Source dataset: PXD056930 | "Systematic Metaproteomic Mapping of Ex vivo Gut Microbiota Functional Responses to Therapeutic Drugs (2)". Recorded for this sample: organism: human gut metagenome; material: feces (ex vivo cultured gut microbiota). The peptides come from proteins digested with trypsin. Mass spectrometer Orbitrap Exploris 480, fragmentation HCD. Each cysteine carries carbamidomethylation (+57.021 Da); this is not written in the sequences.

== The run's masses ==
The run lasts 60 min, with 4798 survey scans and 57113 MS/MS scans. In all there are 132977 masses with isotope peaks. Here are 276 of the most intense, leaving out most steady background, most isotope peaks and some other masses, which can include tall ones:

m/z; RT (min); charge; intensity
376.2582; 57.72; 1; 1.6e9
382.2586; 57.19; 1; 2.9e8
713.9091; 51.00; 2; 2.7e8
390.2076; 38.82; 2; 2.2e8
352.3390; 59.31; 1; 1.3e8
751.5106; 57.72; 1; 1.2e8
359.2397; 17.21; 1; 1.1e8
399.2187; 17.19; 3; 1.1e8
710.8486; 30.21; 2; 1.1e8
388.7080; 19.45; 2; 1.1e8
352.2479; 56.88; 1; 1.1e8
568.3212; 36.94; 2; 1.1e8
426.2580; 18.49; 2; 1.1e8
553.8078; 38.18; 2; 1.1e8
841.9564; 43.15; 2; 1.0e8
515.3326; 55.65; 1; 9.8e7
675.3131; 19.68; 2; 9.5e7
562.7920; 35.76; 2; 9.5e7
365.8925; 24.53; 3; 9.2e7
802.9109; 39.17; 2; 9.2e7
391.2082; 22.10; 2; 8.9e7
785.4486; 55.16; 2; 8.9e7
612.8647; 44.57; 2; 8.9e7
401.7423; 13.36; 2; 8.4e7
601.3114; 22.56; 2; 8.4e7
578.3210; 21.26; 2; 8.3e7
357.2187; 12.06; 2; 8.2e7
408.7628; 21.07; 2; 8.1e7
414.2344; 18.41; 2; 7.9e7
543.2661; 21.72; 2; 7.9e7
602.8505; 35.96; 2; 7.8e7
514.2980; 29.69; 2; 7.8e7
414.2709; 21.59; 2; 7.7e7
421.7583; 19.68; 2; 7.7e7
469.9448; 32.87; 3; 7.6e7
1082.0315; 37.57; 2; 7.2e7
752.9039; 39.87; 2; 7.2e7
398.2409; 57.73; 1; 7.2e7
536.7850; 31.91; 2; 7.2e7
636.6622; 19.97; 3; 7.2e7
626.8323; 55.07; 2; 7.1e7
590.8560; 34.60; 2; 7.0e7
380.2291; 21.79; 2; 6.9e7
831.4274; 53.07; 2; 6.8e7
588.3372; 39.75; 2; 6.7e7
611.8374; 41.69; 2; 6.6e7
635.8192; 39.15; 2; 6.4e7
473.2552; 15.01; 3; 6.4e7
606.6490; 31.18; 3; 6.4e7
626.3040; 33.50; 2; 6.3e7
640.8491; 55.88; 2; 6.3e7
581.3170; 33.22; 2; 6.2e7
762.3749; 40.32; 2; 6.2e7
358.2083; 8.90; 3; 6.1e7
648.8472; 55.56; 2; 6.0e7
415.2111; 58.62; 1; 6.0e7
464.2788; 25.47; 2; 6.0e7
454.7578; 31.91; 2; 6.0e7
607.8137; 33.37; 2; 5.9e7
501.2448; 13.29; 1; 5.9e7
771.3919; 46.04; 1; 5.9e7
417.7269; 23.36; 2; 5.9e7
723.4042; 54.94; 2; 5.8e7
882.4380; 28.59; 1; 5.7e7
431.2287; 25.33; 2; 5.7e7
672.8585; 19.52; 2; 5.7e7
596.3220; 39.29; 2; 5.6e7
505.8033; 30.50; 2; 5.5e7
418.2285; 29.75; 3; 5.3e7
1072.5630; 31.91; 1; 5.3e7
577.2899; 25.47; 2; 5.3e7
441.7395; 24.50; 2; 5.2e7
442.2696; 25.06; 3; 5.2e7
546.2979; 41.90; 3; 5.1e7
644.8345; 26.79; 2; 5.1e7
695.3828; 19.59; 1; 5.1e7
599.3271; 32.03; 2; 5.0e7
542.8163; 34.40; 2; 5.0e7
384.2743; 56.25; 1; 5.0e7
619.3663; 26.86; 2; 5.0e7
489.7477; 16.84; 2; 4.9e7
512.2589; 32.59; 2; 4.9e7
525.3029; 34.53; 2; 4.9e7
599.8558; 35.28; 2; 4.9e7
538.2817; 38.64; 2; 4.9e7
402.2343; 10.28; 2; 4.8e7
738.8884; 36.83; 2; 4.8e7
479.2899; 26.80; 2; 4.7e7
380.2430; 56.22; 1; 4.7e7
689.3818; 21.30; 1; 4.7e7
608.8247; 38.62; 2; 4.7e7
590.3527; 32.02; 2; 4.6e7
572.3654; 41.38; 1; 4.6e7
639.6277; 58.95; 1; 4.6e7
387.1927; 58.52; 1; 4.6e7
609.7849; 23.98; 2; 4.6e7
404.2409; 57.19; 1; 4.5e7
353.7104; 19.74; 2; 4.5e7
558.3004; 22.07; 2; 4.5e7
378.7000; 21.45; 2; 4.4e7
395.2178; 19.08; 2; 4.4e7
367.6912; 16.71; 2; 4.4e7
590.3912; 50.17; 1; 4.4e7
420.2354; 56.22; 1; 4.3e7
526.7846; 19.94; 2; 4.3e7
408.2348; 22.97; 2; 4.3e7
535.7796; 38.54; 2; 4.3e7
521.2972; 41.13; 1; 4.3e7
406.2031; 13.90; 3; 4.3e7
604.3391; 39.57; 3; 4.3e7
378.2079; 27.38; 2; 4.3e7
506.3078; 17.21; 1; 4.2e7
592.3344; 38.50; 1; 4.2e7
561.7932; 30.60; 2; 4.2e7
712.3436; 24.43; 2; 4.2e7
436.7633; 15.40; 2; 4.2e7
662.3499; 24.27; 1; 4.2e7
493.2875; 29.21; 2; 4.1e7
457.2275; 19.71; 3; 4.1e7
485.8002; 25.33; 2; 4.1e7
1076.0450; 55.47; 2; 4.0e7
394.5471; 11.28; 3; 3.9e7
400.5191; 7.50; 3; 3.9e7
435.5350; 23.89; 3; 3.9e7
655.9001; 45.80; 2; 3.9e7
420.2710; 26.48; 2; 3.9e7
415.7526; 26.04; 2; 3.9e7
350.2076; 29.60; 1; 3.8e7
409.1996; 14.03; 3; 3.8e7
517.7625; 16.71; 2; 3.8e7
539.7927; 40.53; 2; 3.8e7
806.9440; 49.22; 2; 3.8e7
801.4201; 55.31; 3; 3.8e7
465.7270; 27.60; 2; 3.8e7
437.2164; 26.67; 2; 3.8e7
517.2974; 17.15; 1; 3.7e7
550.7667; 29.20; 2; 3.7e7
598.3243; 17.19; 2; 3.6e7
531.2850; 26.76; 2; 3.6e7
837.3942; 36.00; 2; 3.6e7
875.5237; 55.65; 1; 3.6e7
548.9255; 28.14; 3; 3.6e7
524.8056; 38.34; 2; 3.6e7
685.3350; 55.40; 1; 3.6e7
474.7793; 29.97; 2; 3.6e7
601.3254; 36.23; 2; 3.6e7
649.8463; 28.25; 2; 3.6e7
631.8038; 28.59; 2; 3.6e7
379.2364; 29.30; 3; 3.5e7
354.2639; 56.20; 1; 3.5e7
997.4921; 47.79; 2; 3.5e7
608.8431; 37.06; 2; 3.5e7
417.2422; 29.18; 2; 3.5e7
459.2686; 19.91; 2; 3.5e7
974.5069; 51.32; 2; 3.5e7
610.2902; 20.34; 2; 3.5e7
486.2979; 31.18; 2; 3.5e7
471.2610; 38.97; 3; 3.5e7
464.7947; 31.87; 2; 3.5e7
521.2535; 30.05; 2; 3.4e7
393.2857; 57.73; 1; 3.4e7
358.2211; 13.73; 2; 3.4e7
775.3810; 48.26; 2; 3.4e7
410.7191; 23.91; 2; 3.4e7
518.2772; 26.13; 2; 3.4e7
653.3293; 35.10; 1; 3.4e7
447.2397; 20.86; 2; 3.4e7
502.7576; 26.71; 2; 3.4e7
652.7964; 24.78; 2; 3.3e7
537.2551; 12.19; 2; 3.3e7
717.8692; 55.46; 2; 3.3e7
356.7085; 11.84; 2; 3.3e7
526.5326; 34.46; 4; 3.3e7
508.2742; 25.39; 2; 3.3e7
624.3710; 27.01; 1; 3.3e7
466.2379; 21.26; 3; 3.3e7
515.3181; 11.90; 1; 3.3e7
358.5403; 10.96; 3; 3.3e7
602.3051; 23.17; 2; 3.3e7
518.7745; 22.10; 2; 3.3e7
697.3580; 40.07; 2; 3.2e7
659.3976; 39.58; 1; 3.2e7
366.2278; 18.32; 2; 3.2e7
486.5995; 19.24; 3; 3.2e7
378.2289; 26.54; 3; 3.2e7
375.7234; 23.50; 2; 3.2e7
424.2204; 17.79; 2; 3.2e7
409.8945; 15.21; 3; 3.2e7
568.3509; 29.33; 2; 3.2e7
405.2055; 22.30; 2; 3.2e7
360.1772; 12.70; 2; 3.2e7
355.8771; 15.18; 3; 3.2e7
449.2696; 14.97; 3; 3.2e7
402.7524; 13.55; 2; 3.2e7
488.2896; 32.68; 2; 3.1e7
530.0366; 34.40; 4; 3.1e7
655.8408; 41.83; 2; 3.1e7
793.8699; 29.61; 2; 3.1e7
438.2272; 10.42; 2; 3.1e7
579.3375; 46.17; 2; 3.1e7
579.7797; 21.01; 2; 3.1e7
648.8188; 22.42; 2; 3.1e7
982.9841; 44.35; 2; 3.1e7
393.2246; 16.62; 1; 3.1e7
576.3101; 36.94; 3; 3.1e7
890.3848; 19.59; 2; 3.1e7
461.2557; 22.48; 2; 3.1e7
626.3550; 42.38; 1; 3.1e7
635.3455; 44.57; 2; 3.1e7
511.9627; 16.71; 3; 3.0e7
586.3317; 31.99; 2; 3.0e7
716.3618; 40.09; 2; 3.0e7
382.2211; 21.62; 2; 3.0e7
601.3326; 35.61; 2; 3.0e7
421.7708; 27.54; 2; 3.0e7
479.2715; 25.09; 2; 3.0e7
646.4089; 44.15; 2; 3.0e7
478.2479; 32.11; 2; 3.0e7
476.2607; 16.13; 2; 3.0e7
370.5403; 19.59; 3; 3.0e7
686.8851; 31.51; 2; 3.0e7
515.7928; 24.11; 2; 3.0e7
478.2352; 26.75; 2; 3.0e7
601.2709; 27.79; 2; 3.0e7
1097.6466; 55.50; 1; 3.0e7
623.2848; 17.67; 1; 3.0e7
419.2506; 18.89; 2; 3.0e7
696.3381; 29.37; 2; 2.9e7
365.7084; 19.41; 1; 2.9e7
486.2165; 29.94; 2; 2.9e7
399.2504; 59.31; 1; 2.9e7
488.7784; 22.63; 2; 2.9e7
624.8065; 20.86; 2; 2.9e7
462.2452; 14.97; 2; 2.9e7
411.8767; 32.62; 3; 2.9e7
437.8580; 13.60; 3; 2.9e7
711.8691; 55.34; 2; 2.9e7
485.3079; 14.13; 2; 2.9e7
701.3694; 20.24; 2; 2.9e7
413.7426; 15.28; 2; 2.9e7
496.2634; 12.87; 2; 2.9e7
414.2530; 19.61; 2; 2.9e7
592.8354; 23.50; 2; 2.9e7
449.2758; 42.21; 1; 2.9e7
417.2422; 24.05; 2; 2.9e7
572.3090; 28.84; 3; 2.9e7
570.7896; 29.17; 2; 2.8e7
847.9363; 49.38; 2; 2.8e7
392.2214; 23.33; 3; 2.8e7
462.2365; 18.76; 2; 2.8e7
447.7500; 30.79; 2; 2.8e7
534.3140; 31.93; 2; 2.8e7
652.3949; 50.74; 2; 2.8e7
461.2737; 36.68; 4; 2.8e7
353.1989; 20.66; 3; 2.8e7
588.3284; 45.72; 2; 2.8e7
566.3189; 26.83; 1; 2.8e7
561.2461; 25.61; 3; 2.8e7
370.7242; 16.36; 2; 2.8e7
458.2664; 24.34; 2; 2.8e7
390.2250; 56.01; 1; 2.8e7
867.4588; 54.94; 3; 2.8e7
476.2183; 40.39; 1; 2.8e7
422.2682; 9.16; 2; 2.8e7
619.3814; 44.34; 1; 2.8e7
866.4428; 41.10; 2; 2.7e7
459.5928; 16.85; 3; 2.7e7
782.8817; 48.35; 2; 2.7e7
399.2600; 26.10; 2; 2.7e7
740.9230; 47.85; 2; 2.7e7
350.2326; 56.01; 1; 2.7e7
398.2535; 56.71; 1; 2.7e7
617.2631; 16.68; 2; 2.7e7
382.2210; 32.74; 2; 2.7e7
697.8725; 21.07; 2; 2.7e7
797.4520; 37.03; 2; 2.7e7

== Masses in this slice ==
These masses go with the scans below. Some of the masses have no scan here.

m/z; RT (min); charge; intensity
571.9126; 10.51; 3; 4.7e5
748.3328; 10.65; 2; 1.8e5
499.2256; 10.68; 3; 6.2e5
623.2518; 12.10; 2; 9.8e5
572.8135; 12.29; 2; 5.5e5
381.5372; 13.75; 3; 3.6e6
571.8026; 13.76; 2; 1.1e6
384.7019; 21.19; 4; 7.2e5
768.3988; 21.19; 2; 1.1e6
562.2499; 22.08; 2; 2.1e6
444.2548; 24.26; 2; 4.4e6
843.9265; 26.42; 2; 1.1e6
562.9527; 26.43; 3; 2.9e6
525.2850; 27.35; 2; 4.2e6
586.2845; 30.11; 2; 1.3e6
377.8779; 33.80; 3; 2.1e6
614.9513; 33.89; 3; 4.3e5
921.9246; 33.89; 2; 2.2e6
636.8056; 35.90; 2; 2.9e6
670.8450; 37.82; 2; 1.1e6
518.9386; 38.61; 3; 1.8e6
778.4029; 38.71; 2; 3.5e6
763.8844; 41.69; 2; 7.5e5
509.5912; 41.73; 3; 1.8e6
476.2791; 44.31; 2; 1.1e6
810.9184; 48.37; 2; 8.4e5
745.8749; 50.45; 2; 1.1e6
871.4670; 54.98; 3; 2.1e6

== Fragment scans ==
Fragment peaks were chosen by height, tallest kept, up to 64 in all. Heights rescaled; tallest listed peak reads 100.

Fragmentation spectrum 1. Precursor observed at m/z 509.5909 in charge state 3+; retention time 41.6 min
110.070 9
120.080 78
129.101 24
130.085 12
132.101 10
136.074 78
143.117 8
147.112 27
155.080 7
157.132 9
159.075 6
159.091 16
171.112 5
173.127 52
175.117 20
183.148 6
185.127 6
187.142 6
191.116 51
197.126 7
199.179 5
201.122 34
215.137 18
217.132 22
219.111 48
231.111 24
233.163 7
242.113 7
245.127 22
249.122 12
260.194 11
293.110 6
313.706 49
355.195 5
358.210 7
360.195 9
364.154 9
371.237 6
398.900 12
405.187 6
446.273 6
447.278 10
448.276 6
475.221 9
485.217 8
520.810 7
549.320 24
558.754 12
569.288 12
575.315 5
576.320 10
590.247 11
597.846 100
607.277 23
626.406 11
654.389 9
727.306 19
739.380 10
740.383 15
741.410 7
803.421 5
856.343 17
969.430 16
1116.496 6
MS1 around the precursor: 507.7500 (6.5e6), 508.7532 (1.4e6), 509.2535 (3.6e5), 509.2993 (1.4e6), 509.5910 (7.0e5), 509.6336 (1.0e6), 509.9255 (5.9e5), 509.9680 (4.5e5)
Suggested sequence: SLIPFLEHDDANR, probability 99%
Peak annotations: 175.12 -> y1 | 360.20 -> y3 | 475.22 -> y4 | 590.25 -> y5 | 727.31 -> y6 | 364.15 -> y6^2 | 856.34 -> y7 | 969.43 -> y8 | 485.22 -> y8^2 | 1116.50 -> y9 | 558.75 -> y9^2 | 607.28 -> y10^2 | 405.19 -> y10^3 | 201.12 -> b2 | 173.13 -> a2 | 358.21 -> IPF internal | 110.07 -> immonium H | 120.08 -> immonium F

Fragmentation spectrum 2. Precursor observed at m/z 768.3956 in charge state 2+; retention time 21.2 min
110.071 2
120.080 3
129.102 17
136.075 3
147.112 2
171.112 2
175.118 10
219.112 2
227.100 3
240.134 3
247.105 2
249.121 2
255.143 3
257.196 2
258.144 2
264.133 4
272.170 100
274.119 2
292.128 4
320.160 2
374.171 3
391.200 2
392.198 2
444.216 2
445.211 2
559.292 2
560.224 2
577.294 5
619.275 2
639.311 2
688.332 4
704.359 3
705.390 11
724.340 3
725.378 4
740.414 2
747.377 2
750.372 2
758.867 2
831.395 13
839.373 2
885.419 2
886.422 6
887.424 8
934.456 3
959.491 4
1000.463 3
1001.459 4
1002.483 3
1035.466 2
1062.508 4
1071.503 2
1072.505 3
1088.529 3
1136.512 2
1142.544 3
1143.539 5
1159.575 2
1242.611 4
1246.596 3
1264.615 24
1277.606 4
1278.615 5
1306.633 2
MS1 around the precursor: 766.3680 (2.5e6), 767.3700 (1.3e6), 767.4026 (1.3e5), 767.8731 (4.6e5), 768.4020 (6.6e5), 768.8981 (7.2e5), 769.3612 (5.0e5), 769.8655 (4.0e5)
Suggested sequence: KTFAEKPAEFDPR, probability 99%
Peak annotations: 175.12 -> y1 | 272.17 -> y2 | 831.40 -> y7 | 959.49 -> y8 | 1088.53 -> y9 | 1159.58 -> y10 | 1306.63 -> y11 | 577.29 -> b5 | 705.39 -> b6 | 1264.62 -> b11 | 255.14 -> y2-17 | 1071.50 -> y9-17 | 1142.54 -> y10-17 | 1246.60 -> b11-18 | 219.11 -> FA internal | 240.13 -> EK-18 internal | 249.12 -> TF internal | 258.14 -> EK internal | 320.16 -> TFA internal | 120.08 -> immonium F

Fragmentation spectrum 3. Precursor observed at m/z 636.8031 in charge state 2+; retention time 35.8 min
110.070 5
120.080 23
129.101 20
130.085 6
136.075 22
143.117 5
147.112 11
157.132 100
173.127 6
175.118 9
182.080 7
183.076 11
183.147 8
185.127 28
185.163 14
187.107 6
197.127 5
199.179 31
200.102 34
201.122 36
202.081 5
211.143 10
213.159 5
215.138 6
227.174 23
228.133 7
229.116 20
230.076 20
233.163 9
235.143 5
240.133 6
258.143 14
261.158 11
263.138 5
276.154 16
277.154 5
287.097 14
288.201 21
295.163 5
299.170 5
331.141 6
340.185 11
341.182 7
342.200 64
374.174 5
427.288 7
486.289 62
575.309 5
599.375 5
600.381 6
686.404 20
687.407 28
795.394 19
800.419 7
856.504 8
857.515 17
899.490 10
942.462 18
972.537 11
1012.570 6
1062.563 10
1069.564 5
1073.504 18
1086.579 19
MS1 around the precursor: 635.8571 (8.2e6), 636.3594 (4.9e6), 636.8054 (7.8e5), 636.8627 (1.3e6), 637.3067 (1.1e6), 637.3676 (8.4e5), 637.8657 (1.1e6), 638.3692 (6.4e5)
Suggested sequence: AQMFGYATDLR, probability 99%
Peak annotations: 175.12 -> y1 | 288.20 -> y2 | 575.31 -> y5 | 795.39 -> y7 | 942.46 -> y8 | 1073.50 -> y9 | 200.10 -> b2 | 331.14 -> b3 | 183.08 -> b2-17 | 120.08 -> immonium F | 136.08 -> immonium Y

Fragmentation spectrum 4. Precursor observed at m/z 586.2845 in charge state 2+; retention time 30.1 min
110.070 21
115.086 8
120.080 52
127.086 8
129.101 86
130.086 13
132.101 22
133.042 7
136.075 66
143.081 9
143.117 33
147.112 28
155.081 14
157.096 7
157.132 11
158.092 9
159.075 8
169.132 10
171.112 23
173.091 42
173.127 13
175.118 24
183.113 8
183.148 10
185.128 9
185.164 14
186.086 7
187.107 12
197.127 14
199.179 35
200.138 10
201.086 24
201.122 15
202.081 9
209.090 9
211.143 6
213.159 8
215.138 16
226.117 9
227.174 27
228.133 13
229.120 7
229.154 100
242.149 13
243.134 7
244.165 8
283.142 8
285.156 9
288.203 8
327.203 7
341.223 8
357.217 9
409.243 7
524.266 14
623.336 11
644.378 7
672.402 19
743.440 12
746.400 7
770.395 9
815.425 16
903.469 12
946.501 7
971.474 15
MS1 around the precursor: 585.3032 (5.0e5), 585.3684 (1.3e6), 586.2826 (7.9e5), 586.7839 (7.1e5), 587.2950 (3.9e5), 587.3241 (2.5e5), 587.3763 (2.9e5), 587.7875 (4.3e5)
Suggested sequence: AESNFVDYVK, probability 99%
Peak annotations: 147.11 -> y1 | 409.24 -> y3 | 524.27 -> y4 | 623.34 -> y5 | 770.40 -> y6 | 971.47 -> y8 | 201.09 -> b2 | 129.10 -> y1-18 | 130.09 -> y1-17 | 229.15 -> y2-17 | 173.09 -> a2 | 120.08 -> immonium F | 136.08 -> immonium Y

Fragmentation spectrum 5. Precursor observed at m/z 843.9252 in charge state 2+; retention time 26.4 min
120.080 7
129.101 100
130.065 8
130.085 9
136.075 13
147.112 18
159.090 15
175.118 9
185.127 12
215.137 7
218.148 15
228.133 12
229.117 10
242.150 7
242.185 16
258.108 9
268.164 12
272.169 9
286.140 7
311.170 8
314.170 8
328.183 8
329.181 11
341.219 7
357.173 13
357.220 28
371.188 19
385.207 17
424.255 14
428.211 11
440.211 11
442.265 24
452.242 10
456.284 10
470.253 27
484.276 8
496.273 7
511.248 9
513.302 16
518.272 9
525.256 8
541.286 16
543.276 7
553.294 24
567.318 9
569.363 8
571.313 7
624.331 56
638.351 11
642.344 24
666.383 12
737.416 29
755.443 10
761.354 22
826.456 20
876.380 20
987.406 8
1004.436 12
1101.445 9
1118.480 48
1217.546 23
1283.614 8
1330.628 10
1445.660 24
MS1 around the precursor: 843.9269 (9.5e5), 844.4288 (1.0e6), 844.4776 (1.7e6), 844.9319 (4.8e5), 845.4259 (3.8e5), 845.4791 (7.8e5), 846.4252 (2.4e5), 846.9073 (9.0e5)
Suggested sequence: LKDLVNQDGGENWAK, probability 99%
Peak annotations: 147.11 -> y1 | 218.15 -> y2 | 518.27 -> y4 | 761.35 -> y7 | 876.38 -> y8 | 1004.44 -> y9 | 1118.48 -> y10 | 1217.55 -> y11 | 1330.63 -> y12 | 1445.66 -> y13 | 242.19 -> b2 | 569.36 -> b5 | 1283.61 -> b12 | 129.10 -> y1-18 | 130.09 -> y1-17 | 987.41 -> y9-17 | 1101.45 -> y10-17 | 666.38 -> b6-17 | 328.18 -> DLV internal | 159.09 -> immonium W

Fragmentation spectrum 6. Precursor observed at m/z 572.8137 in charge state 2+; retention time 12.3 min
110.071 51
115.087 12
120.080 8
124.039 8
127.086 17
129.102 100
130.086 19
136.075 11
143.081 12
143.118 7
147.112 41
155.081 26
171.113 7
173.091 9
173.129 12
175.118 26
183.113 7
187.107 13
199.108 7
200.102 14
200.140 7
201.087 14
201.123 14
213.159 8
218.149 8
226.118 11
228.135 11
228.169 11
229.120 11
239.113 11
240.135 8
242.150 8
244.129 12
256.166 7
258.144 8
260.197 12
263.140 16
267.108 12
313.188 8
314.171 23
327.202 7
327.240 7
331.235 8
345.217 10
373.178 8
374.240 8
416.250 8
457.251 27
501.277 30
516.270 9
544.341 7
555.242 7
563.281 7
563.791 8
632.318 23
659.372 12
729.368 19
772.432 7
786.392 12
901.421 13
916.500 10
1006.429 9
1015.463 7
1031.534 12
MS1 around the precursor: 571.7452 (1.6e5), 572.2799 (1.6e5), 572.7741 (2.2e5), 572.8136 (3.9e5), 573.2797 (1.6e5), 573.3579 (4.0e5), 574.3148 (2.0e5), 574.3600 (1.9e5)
Suggested sequence: LDGSIDKAPTK, probability 99%
Peak annotations: 147.11 -> y1 | 345.22 -> y3 | 416.25 -> y4 | 544.34 -> y5 | 659.37 -> y6 | 916.50 -> y9 | 1031.53 -> y10 | 516.27 -> y10^2 | 229.12 -> b2 | 373.18 -> b4 | 729.37 -> b7 | 129.10 -> y1-18 | 130.09 -> y1-17 | 327.20 -> y3-18 | 201.12 -> a2 | 258.14 -> a3

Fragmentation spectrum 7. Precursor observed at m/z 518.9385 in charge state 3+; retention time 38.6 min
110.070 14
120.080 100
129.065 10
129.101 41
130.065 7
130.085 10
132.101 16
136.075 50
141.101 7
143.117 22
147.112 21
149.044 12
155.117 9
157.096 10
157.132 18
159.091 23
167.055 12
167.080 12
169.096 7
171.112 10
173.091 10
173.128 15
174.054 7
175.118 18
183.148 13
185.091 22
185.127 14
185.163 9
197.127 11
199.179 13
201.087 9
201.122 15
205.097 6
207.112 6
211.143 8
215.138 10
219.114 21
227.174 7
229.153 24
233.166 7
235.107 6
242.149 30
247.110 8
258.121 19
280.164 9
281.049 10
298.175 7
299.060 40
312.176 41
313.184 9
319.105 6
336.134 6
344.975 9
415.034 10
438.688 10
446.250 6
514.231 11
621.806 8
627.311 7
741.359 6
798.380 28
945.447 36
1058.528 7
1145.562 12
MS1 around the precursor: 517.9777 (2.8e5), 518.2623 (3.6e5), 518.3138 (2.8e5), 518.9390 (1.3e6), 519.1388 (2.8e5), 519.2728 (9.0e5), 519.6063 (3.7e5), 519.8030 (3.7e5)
Suggested sequence: GAIAPSIFGNISDHR, probability 99%
Peak annotations: 175.12 -> y1 | 312.18 -> y2 | 514.23 -> y4 | 627.31 -> y5 | 741.36 -> y6 | 798.38 -> y7 | 945.45 -> y8 | 1058.53 -> y9 | 1145.56 -> y10 | 621.81 -> y11^2 | 129.07 -> b2 | 242.15 -> b3 | 313.18 -> b4 | 205.10 -> y3-18^2 | 280.16 -> PSI-18 internal | 298.18 -> PSI internal | 110.07 -> immonium H | 120.08 -> immonium F

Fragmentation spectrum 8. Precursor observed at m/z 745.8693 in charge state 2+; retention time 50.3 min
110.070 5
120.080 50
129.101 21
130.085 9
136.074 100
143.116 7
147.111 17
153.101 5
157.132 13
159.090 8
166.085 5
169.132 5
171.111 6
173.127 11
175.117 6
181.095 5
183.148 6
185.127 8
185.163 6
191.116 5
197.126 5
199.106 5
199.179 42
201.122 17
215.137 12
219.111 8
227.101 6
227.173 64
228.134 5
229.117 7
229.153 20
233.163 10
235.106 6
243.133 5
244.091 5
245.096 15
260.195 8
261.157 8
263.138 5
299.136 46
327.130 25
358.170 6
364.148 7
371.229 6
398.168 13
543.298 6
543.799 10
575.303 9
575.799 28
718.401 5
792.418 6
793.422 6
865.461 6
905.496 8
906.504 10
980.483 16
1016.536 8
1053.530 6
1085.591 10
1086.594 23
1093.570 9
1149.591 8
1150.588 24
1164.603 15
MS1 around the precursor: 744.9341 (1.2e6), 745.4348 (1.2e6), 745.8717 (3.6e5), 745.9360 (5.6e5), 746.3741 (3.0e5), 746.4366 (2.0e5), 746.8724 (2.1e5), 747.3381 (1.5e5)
Suggested sequence: YYAIDFTLDEIK, probability 90%
Peak annotations: 147.11 -> y1 | 260.20 -> y2 | 718.40 -> y6 | 865.46 -> y7 | 980.48 -> y8 | 1093.57 -> y9 | 1164.60 -> y10 | 327.13 -> b2 | 398.17 -> b3 | 129.10 -> y1-18 | 130.09 -> y1-17 | 371.23 -> y3-18 | 299.14 -> a2 | 364.15 -> DFT internal | 120.08 -> immonium F | 136.07 -> immonium Y

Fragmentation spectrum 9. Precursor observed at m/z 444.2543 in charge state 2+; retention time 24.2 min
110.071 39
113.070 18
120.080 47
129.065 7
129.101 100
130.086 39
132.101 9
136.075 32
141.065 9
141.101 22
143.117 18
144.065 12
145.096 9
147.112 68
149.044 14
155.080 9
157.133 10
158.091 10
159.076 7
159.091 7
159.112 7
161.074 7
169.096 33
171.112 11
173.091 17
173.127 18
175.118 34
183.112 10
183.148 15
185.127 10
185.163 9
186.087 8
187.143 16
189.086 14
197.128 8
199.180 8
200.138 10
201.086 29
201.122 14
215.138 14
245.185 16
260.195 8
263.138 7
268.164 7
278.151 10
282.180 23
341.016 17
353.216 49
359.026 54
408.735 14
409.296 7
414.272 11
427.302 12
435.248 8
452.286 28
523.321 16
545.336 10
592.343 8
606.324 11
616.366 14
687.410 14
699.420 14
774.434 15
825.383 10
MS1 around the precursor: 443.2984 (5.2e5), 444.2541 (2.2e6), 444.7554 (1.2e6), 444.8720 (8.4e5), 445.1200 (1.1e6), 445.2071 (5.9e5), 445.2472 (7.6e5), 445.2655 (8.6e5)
Suggested sequence: AEAEARLK, probability 75%
Peak annotations: 147.11 -> y1 | 260.20 -> y2 | 687.41 -> y6 | 201.09 -> b2 | 129.10 -> y1-18 | 130.09 -> y1-17 | 173.09 -> a2

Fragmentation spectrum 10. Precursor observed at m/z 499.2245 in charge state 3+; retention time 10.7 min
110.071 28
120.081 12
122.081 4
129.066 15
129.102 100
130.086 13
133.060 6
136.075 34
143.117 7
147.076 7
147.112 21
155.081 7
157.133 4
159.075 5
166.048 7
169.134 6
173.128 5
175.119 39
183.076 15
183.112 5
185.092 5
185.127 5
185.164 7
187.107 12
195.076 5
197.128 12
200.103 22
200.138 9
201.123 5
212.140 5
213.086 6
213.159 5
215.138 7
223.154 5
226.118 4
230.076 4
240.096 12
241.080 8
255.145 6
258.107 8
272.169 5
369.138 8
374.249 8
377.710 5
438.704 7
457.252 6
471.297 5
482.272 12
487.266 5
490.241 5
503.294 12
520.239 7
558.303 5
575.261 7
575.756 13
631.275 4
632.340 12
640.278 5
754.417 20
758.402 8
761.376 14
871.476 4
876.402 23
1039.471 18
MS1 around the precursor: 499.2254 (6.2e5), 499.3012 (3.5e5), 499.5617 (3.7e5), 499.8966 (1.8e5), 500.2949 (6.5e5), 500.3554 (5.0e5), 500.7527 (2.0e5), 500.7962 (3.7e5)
Suggested sequence: AQEQYDEEEAKR, probability 99%
Peak annotations: 175.12 -> y1 | 374.25 -> y3 | 503.29 -> y4 | 632.34 -> y5 | 761.38 -> y6 | 876.40 -> y7 | 438.70 -> y7^2 | 1039.47 -> y8 | 520.24 -> y8^2 | 200.10 -> b2 | 575.26 -> y9-18^2 | 575.76 -> y9-17^2 | 640.28 -> y10-17^2 | 183.08 -> b2-17 | 136.08 -> immonium Y

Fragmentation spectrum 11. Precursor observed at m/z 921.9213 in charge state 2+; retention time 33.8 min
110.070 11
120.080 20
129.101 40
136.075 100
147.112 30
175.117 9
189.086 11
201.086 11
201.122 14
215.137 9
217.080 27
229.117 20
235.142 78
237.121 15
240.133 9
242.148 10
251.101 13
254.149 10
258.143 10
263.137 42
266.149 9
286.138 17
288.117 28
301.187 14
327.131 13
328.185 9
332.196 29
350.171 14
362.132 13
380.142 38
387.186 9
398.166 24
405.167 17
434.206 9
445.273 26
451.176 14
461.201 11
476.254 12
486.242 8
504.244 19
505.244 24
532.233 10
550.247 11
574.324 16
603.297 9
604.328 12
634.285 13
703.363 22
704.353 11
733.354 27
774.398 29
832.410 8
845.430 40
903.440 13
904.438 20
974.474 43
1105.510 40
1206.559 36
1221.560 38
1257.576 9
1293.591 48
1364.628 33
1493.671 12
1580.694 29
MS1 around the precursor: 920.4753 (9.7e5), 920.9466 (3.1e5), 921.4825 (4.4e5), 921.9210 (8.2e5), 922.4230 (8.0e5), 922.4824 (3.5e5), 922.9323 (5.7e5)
Suggested sequence: VYSEASTMEAAEEIGQK, probability 99%
Peak annotations: 147.11 -> y1 | 445.27 -> y4 | 703.36 -> y6 | 774.40 -> y7 | 845.43 -> y8 | 974.47 -> y9 | 1105.51 -> y10 | 1206.56 -> y11 | 1293.59 -> y12 | 1364.63 -> y13 | 1493.67 -> y14 | 1580.69 -> y15 | 263.14 -> b2 | 350.17 -> b3 | 550.25 -> b5 | 129.10 -> y1-18 | 258.14 -> y2-17 | 461.20 -> b4-18 | 532.23 -> b5-18 | 235.14 -> a2 | 189.09 -> ST internal | 201.09 -> EA internal | 217.08 -> SE internal | 251.10 -> YS internal | 288.12 -> SEA internal | 362.13 -> YSE-18 internal | 380.14 -> YSE internal | 136.08 -> immonium Y

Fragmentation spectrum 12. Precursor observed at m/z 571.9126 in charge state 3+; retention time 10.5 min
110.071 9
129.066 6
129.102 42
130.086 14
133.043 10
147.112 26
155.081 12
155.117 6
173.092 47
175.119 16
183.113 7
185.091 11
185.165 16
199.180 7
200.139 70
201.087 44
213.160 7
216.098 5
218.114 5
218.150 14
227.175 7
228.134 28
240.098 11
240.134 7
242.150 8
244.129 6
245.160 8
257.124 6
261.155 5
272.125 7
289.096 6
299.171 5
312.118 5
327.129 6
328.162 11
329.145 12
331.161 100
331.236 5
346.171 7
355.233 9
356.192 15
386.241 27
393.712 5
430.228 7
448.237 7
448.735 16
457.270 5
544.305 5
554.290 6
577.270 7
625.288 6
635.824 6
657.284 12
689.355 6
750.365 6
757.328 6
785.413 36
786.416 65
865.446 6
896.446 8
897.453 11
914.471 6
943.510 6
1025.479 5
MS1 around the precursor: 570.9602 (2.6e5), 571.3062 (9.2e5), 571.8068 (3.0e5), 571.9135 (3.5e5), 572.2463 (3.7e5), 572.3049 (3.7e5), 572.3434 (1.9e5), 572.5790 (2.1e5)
Suggested sequence: AEAECGACSGKM[+15.9949]DLAK, probability 99%
Peak annotations: 147.11 -> y1 | 218.15 -> y2 | 331.24 -> y3 | 865.45 -> y8 | 1025.48 -> y9 | 577.27 -> y11^2 | 657.28 -> y12^2 | 757.33 -> y14^2 | 201.09 -> b2 | 272.13 -> b3 | 129.10 -> y1-18 | 130.09 -> y1-17 | 200.14 -> y2-18 | 625.29 -> y12-64^2 | 173.09 -> a2 | 244.13 -> a3 | 289.10 -> CGA internal | 133.04 -> immonium C(cam)

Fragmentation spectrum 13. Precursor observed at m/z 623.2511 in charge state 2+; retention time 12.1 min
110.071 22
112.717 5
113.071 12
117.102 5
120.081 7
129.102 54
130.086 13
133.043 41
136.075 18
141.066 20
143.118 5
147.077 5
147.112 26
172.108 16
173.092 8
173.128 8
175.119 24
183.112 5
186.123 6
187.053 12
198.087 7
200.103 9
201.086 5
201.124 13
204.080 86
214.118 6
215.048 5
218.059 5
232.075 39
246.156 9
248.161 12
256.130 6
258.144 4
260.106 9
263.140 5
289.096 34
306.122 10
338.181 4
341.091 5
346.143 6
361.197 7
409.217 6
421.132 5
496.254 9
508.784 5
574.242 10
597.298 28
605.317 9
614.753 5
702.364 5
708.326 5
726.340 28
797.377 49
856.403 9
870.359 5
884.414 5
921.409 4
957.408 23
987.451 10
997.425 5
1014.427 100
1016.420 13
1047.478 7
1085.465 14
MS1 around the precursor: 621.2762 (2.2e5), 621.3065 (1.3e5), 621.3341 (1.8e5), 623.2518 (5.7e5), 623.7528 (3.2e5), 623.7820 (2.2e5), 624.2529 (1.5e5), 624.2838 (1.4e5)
Suggested sequence: CAGCAETSYAR, probability 99%
Peak annotations: 175.12 -> y1 | 246.16 -> y2 | 409.22 -> y3 | 496.25 -> y4 | 597.30 -> y5 | 726.34 -> y6 | 797.38 -> y7 | 957.41 -> y8 | 1014.43 -> y9 | 1085.47 -> y10 | 232.08 -> b2 | 289.10 -> b3 | 708.33 -> y6-18 | 133.04 -> a1 | 204.08 -> a2 | 173.09 -> AE-28 internal | 201.09 -> AE internal | 218.06 -> GC internal | 136.08 -> immonium Y

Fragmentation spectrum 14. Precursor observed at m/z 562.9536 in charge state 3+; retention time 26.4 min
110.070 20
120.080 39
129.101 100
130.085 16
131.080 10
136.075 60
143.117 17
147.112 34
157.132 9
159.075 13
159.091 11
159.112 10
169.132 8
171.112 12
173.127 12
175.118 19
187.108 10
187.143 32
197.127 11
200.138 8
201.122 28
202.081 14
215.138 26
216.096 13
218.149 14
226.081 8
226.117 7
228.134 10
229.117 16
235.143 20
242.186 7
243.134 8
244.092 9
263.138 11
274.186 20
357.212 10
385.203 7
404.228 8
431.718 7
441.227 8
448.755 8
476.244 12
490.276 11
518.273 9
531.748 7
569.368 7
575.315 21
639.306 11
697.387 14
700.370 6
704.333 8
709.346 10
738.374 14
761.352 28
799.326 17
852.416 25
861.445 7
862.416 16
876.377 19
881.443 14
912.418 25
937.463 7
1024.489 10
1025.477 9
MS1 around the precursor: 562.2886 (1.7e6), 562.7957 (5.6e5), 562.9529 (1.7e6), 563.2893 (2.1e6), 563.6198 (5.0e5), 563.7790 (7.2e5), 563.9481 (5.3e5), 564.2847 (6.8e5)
The same neutral mass as scan 5, at another charge and at about the same time. The peaks in common include that scan's b2, b5, y1, y2, y4, y7 and y8.
Suggested sequence: LKDLVNQDGGENWAK, probability 99%
Peak annotations: 147.11 -> y1 | 218.15 -> y2 | 404.23 -> y3 | 518.27 -> y4 | 704.33 -> y6 | 761.35 -> y7 | 876.38 -> y8 | 242.19 -> b2 | 357.21 -> b3 | 569.37 -> b5 | 129.10 -> y1-18 | 130.09 -> y1-17 | 200.14 -> y2-18 | 201.12 -> y2-17 | 159.09 -> immonium W

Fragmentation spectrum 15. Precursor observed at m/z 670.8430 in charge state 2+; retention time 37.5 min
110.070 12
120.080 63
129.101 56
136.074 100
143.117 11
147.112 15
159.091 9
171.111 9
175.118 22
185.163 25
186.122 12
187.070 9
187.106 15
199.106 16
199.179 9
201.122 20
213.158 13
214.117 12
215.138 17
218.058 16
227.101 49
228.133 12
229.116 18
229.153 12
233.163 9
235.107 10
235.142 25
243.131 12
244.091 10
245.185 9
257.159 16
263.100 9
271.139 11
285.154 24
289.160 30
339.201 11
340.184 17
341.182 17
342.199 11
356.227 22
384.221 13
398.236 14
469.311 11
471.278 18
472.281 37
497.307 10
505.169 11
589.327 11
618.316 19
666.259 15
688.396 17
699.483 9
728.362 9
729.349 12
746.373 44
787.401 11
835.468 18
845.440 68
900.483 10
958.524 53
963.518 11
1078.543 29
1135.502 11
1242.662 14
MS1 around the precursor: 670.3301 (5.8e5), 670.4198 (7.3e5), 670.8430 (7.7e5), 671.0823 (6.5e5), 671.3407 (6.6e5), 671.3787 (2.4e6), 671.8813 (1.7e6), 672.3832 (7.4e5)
Suggested sequence: VYDQFVEIATR, probability 90%
Peak annotations: 175.12 -> y1 | 589.33 -> y5 | 688.40 -> y6 | 835.47 -> y7 | 963.52 -> y8 | 1078.54 -> y9 | 235.14 -> a2 | 342.20 -> VEI internal | 120.08 -> immonium F | 136.07 -> immonium Y

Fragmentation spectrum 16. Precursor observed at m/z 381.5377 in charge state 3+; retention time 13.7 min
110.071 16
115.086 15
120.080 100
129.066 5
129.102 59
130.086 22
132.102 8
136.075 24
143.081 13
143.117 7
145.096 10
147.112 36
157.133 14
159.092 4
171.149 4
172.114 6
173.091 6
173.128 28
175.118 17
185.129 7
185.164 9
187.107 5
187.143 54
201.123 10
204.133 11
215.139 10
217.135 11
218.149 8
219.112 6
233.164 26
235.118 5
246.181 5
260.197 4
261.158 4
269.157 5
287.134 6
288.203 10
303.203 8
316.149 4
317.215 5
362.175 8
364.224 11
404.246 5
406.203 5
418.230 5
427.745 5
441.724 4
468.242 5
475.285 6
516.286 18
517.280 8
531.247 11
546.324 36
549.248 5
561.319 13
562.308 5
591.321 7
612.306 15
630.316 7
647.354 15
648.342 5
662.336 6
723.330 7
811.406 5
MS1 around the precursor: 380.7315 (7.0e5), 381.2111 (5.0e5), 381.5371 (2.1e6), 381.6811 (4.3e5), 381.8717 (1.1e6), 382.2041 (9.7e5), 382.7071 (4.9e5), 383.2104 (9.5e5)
Suggested sequence: FIAAQGHDVGK, probability 99%
Peak annotations: 147.11 -> y1 | 204.13 -> y2 | 303.20 -> y3 | 418.23 -> y4 | 612.31 -> y6 | 811.41 -> y8 | 406.20 -> y8^2 | 441.72 -> y9^2 | 261.16 -> b2 | 129.10 -> y1-18 | 130.09 -> y1-17 | 187.11 -> y2-17 | 723.33 -> y7-17 | 362.18 -> y7-17^2 | 233.16 -> a2 | 110.07 -> immonium H | 120.08 -> immonium F

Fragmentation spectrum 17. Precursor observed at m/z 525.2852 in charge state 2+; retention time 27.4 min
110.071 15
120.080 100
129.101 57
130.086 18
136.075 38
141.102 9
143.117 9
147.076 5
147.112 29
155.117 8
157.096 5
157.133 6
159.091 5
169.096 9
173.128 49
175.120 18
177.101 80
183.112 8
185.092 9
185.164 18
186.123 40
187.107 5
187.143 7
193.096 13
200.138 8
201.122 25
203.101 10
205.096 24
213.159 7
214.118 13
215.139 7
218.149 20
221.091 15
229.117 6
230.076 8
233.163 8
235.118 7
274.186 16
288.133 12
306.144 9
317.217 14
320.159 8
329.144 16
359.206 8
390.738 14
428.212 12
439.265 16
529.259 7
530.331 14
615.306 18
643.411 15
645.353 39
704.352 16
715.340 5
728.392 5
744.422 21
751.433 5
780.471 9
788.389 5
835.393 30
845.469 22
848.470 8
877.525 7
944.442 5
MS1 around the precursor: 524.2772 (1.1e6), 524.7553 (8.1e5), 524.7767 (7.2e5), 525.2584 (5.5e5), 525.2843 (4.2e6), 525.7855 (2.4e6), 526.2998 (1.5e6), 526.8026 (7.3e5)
Suggested sequence: GFTVDNVVAK, probability 99%
Peak annotations: 147.11 -> y1 | 218.15 -> y2 | 317.22 -> y3 | 530.33 -> y5 | 645.35 -> y6 | 744.42 -> y7 | 845.47 -> y8 | 205.10 -> b2 | 306.14 -> b3 | 129.10 -> y1-18 | 130.09 -> y1-17 | 200.14 -> y2-18 | 201.12 -> y2-17 | 288.13 -> b3-18 | 715.34 -> b7-18 | 177.10 -> a2 | 186.12 -> NV-28 internal | 214.12 -> NV internal | 230.08 -> DN internal | 329.14 -> VDN internal | 428.21 -> VDNV internal | 120.08 -> immonium F

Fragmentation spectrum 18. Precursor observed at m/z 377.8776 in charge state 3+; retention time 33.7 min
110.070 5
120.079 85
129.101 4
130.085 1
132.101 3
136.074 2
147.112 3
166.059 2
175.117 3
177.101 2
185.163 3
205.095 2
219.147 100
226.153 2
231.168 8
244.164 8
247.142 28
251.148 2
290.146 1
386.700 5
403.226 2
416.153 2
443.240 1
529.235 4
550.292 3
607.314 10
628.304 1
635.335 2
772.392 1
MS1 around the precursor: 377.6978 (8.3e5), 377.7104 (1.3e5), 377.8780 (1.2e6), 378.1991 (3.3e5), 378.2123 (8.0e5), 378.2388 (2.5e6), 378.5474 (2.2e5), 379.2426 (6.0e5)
Suggested sequence: FVIHYDIPK, probability 99%
Peak annotations: 147.11 -> y1 | 244.16 -> y2 | 635.34 -> y5 | 772.39 -> y6 | 386.70 -> y6^2 | 443.24 -> y7^2 | 247.14 -> b2 | 129.10 -> y1-18 | 130.09 -> y1-17 | 226.15 -> y2-18 | 219.15 -> a2 | 251.15 -> IH internal | 416.15 -> HYD internal | 529.24 -> IHYD internal | 110.07 -> immonium H | 120.08 -> immonium F | 136.07 -> immonium Y

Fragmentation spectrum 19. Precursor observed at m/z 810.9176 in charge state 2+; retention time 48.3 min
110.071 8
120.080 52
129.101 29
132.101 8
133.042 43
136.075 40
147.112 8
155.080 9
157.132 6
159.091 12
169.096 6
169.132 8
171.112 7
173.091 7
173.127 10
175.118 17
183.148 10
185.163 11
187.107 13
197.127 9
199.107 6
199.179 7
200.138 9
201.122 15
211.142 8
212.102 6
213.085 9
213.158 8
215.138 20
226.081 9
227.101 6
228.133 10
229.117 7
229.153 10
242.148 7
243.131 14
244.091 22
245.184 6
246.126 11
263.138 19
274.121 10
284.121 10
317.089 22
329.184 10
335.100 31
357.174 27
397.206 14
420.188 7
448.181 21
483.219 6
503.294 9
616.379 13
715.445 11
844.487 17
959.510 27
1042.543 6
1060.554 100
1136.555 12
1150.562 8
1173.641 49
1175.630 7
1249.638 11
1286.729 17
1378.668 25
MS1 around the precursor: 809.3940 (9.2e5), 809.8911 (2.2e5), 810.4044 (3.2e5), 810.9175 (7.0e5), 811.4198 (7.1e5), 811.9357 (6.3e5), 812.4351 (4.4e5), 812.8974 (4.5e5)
Suggested sequence: SSCLITDEVINTLR, probability 99%
Peak annotations: 175.12 -> y1 | 503.29 -> y4 | 616.38 -> y5 | 715.45 -> y6 | 844.49 -> y7 | 959.51 -> y8 | 1060.55 -> y9 | 1173.64 -> y10 | 1286.73 -> y11 | 335.10 -> b3 | 448.18 -> b4 | 1042.54 -> y9-18 | 317.09 -> b3-18 | 420.19 -> a4 | 133.04 -> immonium C(cam)

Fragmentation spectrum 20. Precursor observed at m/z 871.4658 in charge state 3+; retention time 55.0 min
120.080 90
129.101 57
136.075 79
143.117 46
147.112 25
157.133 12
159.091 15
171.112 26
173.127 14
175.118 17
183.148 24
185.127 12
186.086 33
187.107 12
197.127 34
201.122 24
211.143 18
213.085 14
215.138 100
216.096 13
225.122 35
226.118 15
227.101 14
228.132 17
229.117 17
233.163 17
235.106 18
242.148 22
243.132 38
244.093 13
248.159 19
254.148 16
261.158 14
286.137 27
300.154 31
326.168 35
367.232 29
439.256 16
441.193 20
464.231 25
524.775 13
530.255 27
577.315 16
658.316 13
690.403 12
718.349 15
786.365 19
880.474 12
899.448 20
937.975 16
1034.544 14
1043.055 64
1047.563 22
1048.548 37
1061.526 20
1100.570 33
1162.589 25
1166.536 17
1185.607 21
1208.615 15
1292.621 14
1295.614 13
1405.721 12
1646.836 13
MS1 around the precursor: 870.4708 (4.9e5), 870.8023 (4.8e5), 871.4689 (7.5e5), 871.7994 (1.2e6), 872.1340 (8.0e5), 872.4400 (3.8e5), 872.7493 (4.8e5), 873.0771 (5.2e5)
Suggested sequence: ELGIDPLDILQDKDGSNVLLSETK, probability 99%
Peak annotations: 147.11 -> y1 | 248.16 -> y2 | 464.23 -> y4 | 577.32 -> y5 | 690.40 -> y6 | 1047.56 -> y10 | 1162.59 -> y11 | 1405.72 -> y13 | 1646.84 -> y15 | 880.47 -> y16^2 | 937.98 -> y17^2 | 1043.06 -> y19^2 | 1100.57 -> y20^2 | 1185.61 -> y22^2 | 243.13 -> b2 | 300.15 -> b3 | 129.10 -> y1-18 | 1034.54 -> y19-17^2 | 225.12 -> b2-18 | 215.14 -> a2 | 286.14 -> GID internal | 326.17 -> IDP internal | 439.26 -> IDPL internal | 441.19 -> DPLD internal

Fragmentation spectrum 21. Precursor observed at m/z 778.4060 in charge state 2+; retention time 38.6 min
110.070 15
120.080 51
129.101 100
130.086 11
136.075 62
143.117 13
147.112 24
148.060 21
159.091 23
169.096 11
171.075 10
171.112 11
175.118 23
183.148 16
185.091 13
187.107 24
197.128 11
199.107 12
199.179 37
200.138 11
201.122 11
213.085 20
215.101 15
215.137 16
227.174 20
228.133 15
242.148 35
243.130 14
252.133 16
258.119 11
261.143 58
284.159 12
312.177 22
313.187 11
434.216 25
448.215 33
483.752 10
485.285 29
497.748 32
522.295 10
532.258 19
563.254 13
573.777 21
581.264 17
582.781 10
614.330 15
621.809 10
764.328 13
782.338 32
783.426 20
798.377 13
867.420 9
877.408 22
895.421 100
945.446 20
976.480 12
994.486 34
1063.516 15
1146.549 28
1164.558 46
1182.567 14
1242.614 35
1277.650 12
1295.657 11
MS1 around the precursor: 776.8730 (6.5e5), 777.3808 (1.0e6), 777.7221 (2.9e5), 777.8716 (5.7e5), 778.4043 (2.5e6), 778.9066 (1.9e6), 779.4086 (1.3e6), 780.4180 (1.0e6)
Suggested sequence: GAIAPSIFGNISDHR as its M+1 isotope, probability 75%
Peak annotations: 175.12 -> y1 | 312.18 -> y2 | 798.38 -> y7 | 945.45 -> y8 | 1242.61 -> y11 | 621.81 -> y11^2 | 242.15 -> b3 | 313.19 -> b4 | 1295.66 -> y12-18 | 110.07 -> immonium H | 120.08 -> immonium F

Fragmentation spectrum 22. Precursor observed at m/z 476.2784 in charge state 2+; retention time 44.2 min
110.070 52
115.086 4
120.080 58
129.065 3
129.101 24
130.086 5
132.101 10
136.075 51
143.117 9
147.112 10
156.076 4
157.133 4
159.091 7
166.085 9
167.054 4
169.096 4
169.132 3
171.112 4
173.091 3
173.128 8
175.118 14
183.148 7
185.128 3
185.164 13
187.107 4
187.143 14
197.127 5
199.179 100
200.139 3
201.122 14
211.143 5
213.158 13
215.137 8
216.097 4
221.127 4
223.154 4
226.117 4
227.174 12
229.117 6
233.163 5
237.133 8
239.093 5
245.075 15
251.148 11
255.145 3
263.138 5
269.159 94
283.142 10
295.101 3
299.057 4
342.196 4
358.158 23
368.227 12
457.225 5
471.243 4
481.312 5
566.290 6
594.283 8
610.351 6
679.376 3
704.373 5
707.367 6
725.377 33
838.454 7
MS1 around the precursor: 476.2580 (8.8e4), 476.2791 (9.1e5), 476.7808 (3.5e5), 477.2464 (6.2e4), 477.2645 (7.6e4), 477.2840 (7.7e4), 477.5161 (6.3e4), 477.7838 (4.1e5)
Suggested sequence: LIDELVHL, probability 99%
Peak annotations: 132.10 -> y1 | 269.16 -> y2 | 368.23 -> y3 | 481.31 -> y4 | 610.35 -> y5 | 725.38 -> y6 | 838.45 -> y7 | 227.17 -> b2 | 342.20 -> b3 | 471.24 -> b4 | 251.15 -> y2-18 | 707.37 -> y6-18 | 199.18 -> a2 | 185.16 -> LV-28 internal | 201.12 -> ID-28 internal | 213.16 -> LV internal | 229.12 -> ID internal | 237.13 -> VH internal | 245.08 -> DE internal | 358.16 -> IDE internal | 457.23 -> DELV internal | 110.07 -> immonium H

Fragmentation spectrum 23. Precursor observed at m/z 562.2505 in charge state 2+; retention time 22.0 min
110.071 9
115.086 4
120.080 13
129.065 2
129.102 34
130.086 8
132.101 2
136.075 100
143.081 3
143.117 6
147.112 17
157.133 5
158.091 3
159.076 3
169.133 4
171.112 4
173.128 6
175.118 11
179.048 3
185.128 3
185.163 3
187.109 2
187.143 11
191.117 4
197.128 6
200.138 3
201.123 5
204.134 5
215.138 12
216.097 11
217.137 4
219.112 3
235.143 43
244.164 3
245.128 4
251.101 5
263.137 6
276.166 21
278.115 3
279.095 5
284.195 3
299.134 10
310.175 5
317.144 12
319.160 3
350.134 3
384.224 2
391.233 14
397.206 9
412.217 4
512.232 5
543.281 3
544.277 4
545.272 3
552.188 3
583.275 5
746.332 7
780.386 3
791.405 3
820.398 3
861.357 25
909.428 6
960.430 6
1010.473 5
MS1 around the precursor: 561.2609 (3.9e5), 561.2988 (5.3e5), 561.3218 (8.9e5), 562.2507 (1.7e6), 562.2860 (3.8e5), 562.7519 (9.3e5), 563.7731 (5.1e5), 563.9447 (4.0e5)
Suggested sequence: YVDYADSYK, probability 99%
Peak annotations: 147.11 -> y1 | 310.18 -> y2 | 397.21 -> y3 | 512.23 -> y4 | 583.28 -> y5 | 746.33 -> y6 | 861.36 -> y7 | 960.43 -> y8 | 263.14 -> b2 | 129.10 -> y1-18 | 130.09 -> y1-17 | 245.13 -> b2-18 | 235.14 -> a2 | 251.10 -> SY internal | 279.10 -> DY internal | 350.13 -> DYA internal | 136.08 -> immonium Y

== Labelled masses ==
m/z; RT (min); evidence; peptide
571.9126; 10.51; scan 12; AEAECGACSGKM[+15.9949]DLAK
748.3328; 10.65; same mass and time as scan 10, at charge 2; AQEQYDEEEAKR
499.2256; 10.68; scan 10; AQEQYDEEEAKR
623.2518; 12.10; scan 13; CAGCAETSYAR
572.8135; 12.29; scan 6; LDGSIDKAPTK
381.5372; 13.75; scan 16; FIAAQGHDVGK
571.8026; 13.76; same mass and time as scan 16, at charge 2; FIAAQGHDVGK
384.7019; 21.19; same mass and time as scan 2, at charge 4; KTFAEKPAEFDPR
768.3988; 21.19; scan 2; KTFAEKPAEFDPR
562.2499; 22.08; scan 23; YVDYADSYK
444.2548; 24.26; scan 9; AEAEARLK (uncertain)
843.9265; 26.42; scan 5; LKDLVNQDGGENWAK
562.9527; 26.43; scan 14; LKDLVNQDGGENWAK
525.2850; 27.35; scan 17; GFTVDNVVAK
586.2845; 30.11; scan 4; AESNFVDYVK
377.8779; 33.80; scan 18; FVIHYDIPK
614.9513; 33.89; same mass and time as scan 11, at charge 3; VYSEASTMEAAEEIGQK
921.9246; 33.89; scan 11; VYSEASTMEAAEEIGQK
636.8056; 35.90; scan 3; AQMFGYATDLR
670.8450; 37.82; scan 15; VYDQFVEIATR
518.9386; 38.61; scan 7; GAIAPSIFGNISDHR
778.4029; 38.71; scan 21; GAIAPSIFGNISDHR as its M+1 isotope (uncertain)
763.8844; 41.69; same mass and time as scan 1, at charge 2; SLIPFLEHDDANR
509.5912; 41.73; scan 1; SLIPFLEHDDANR
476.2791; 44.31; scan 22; LIDELVHL
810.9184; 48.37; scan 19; SSCLITDEVINTLR
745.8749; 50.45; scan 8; YYAIDFTLDEIK
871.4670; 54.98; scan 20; ELGIDPLDILQDKDGSNVLLSETK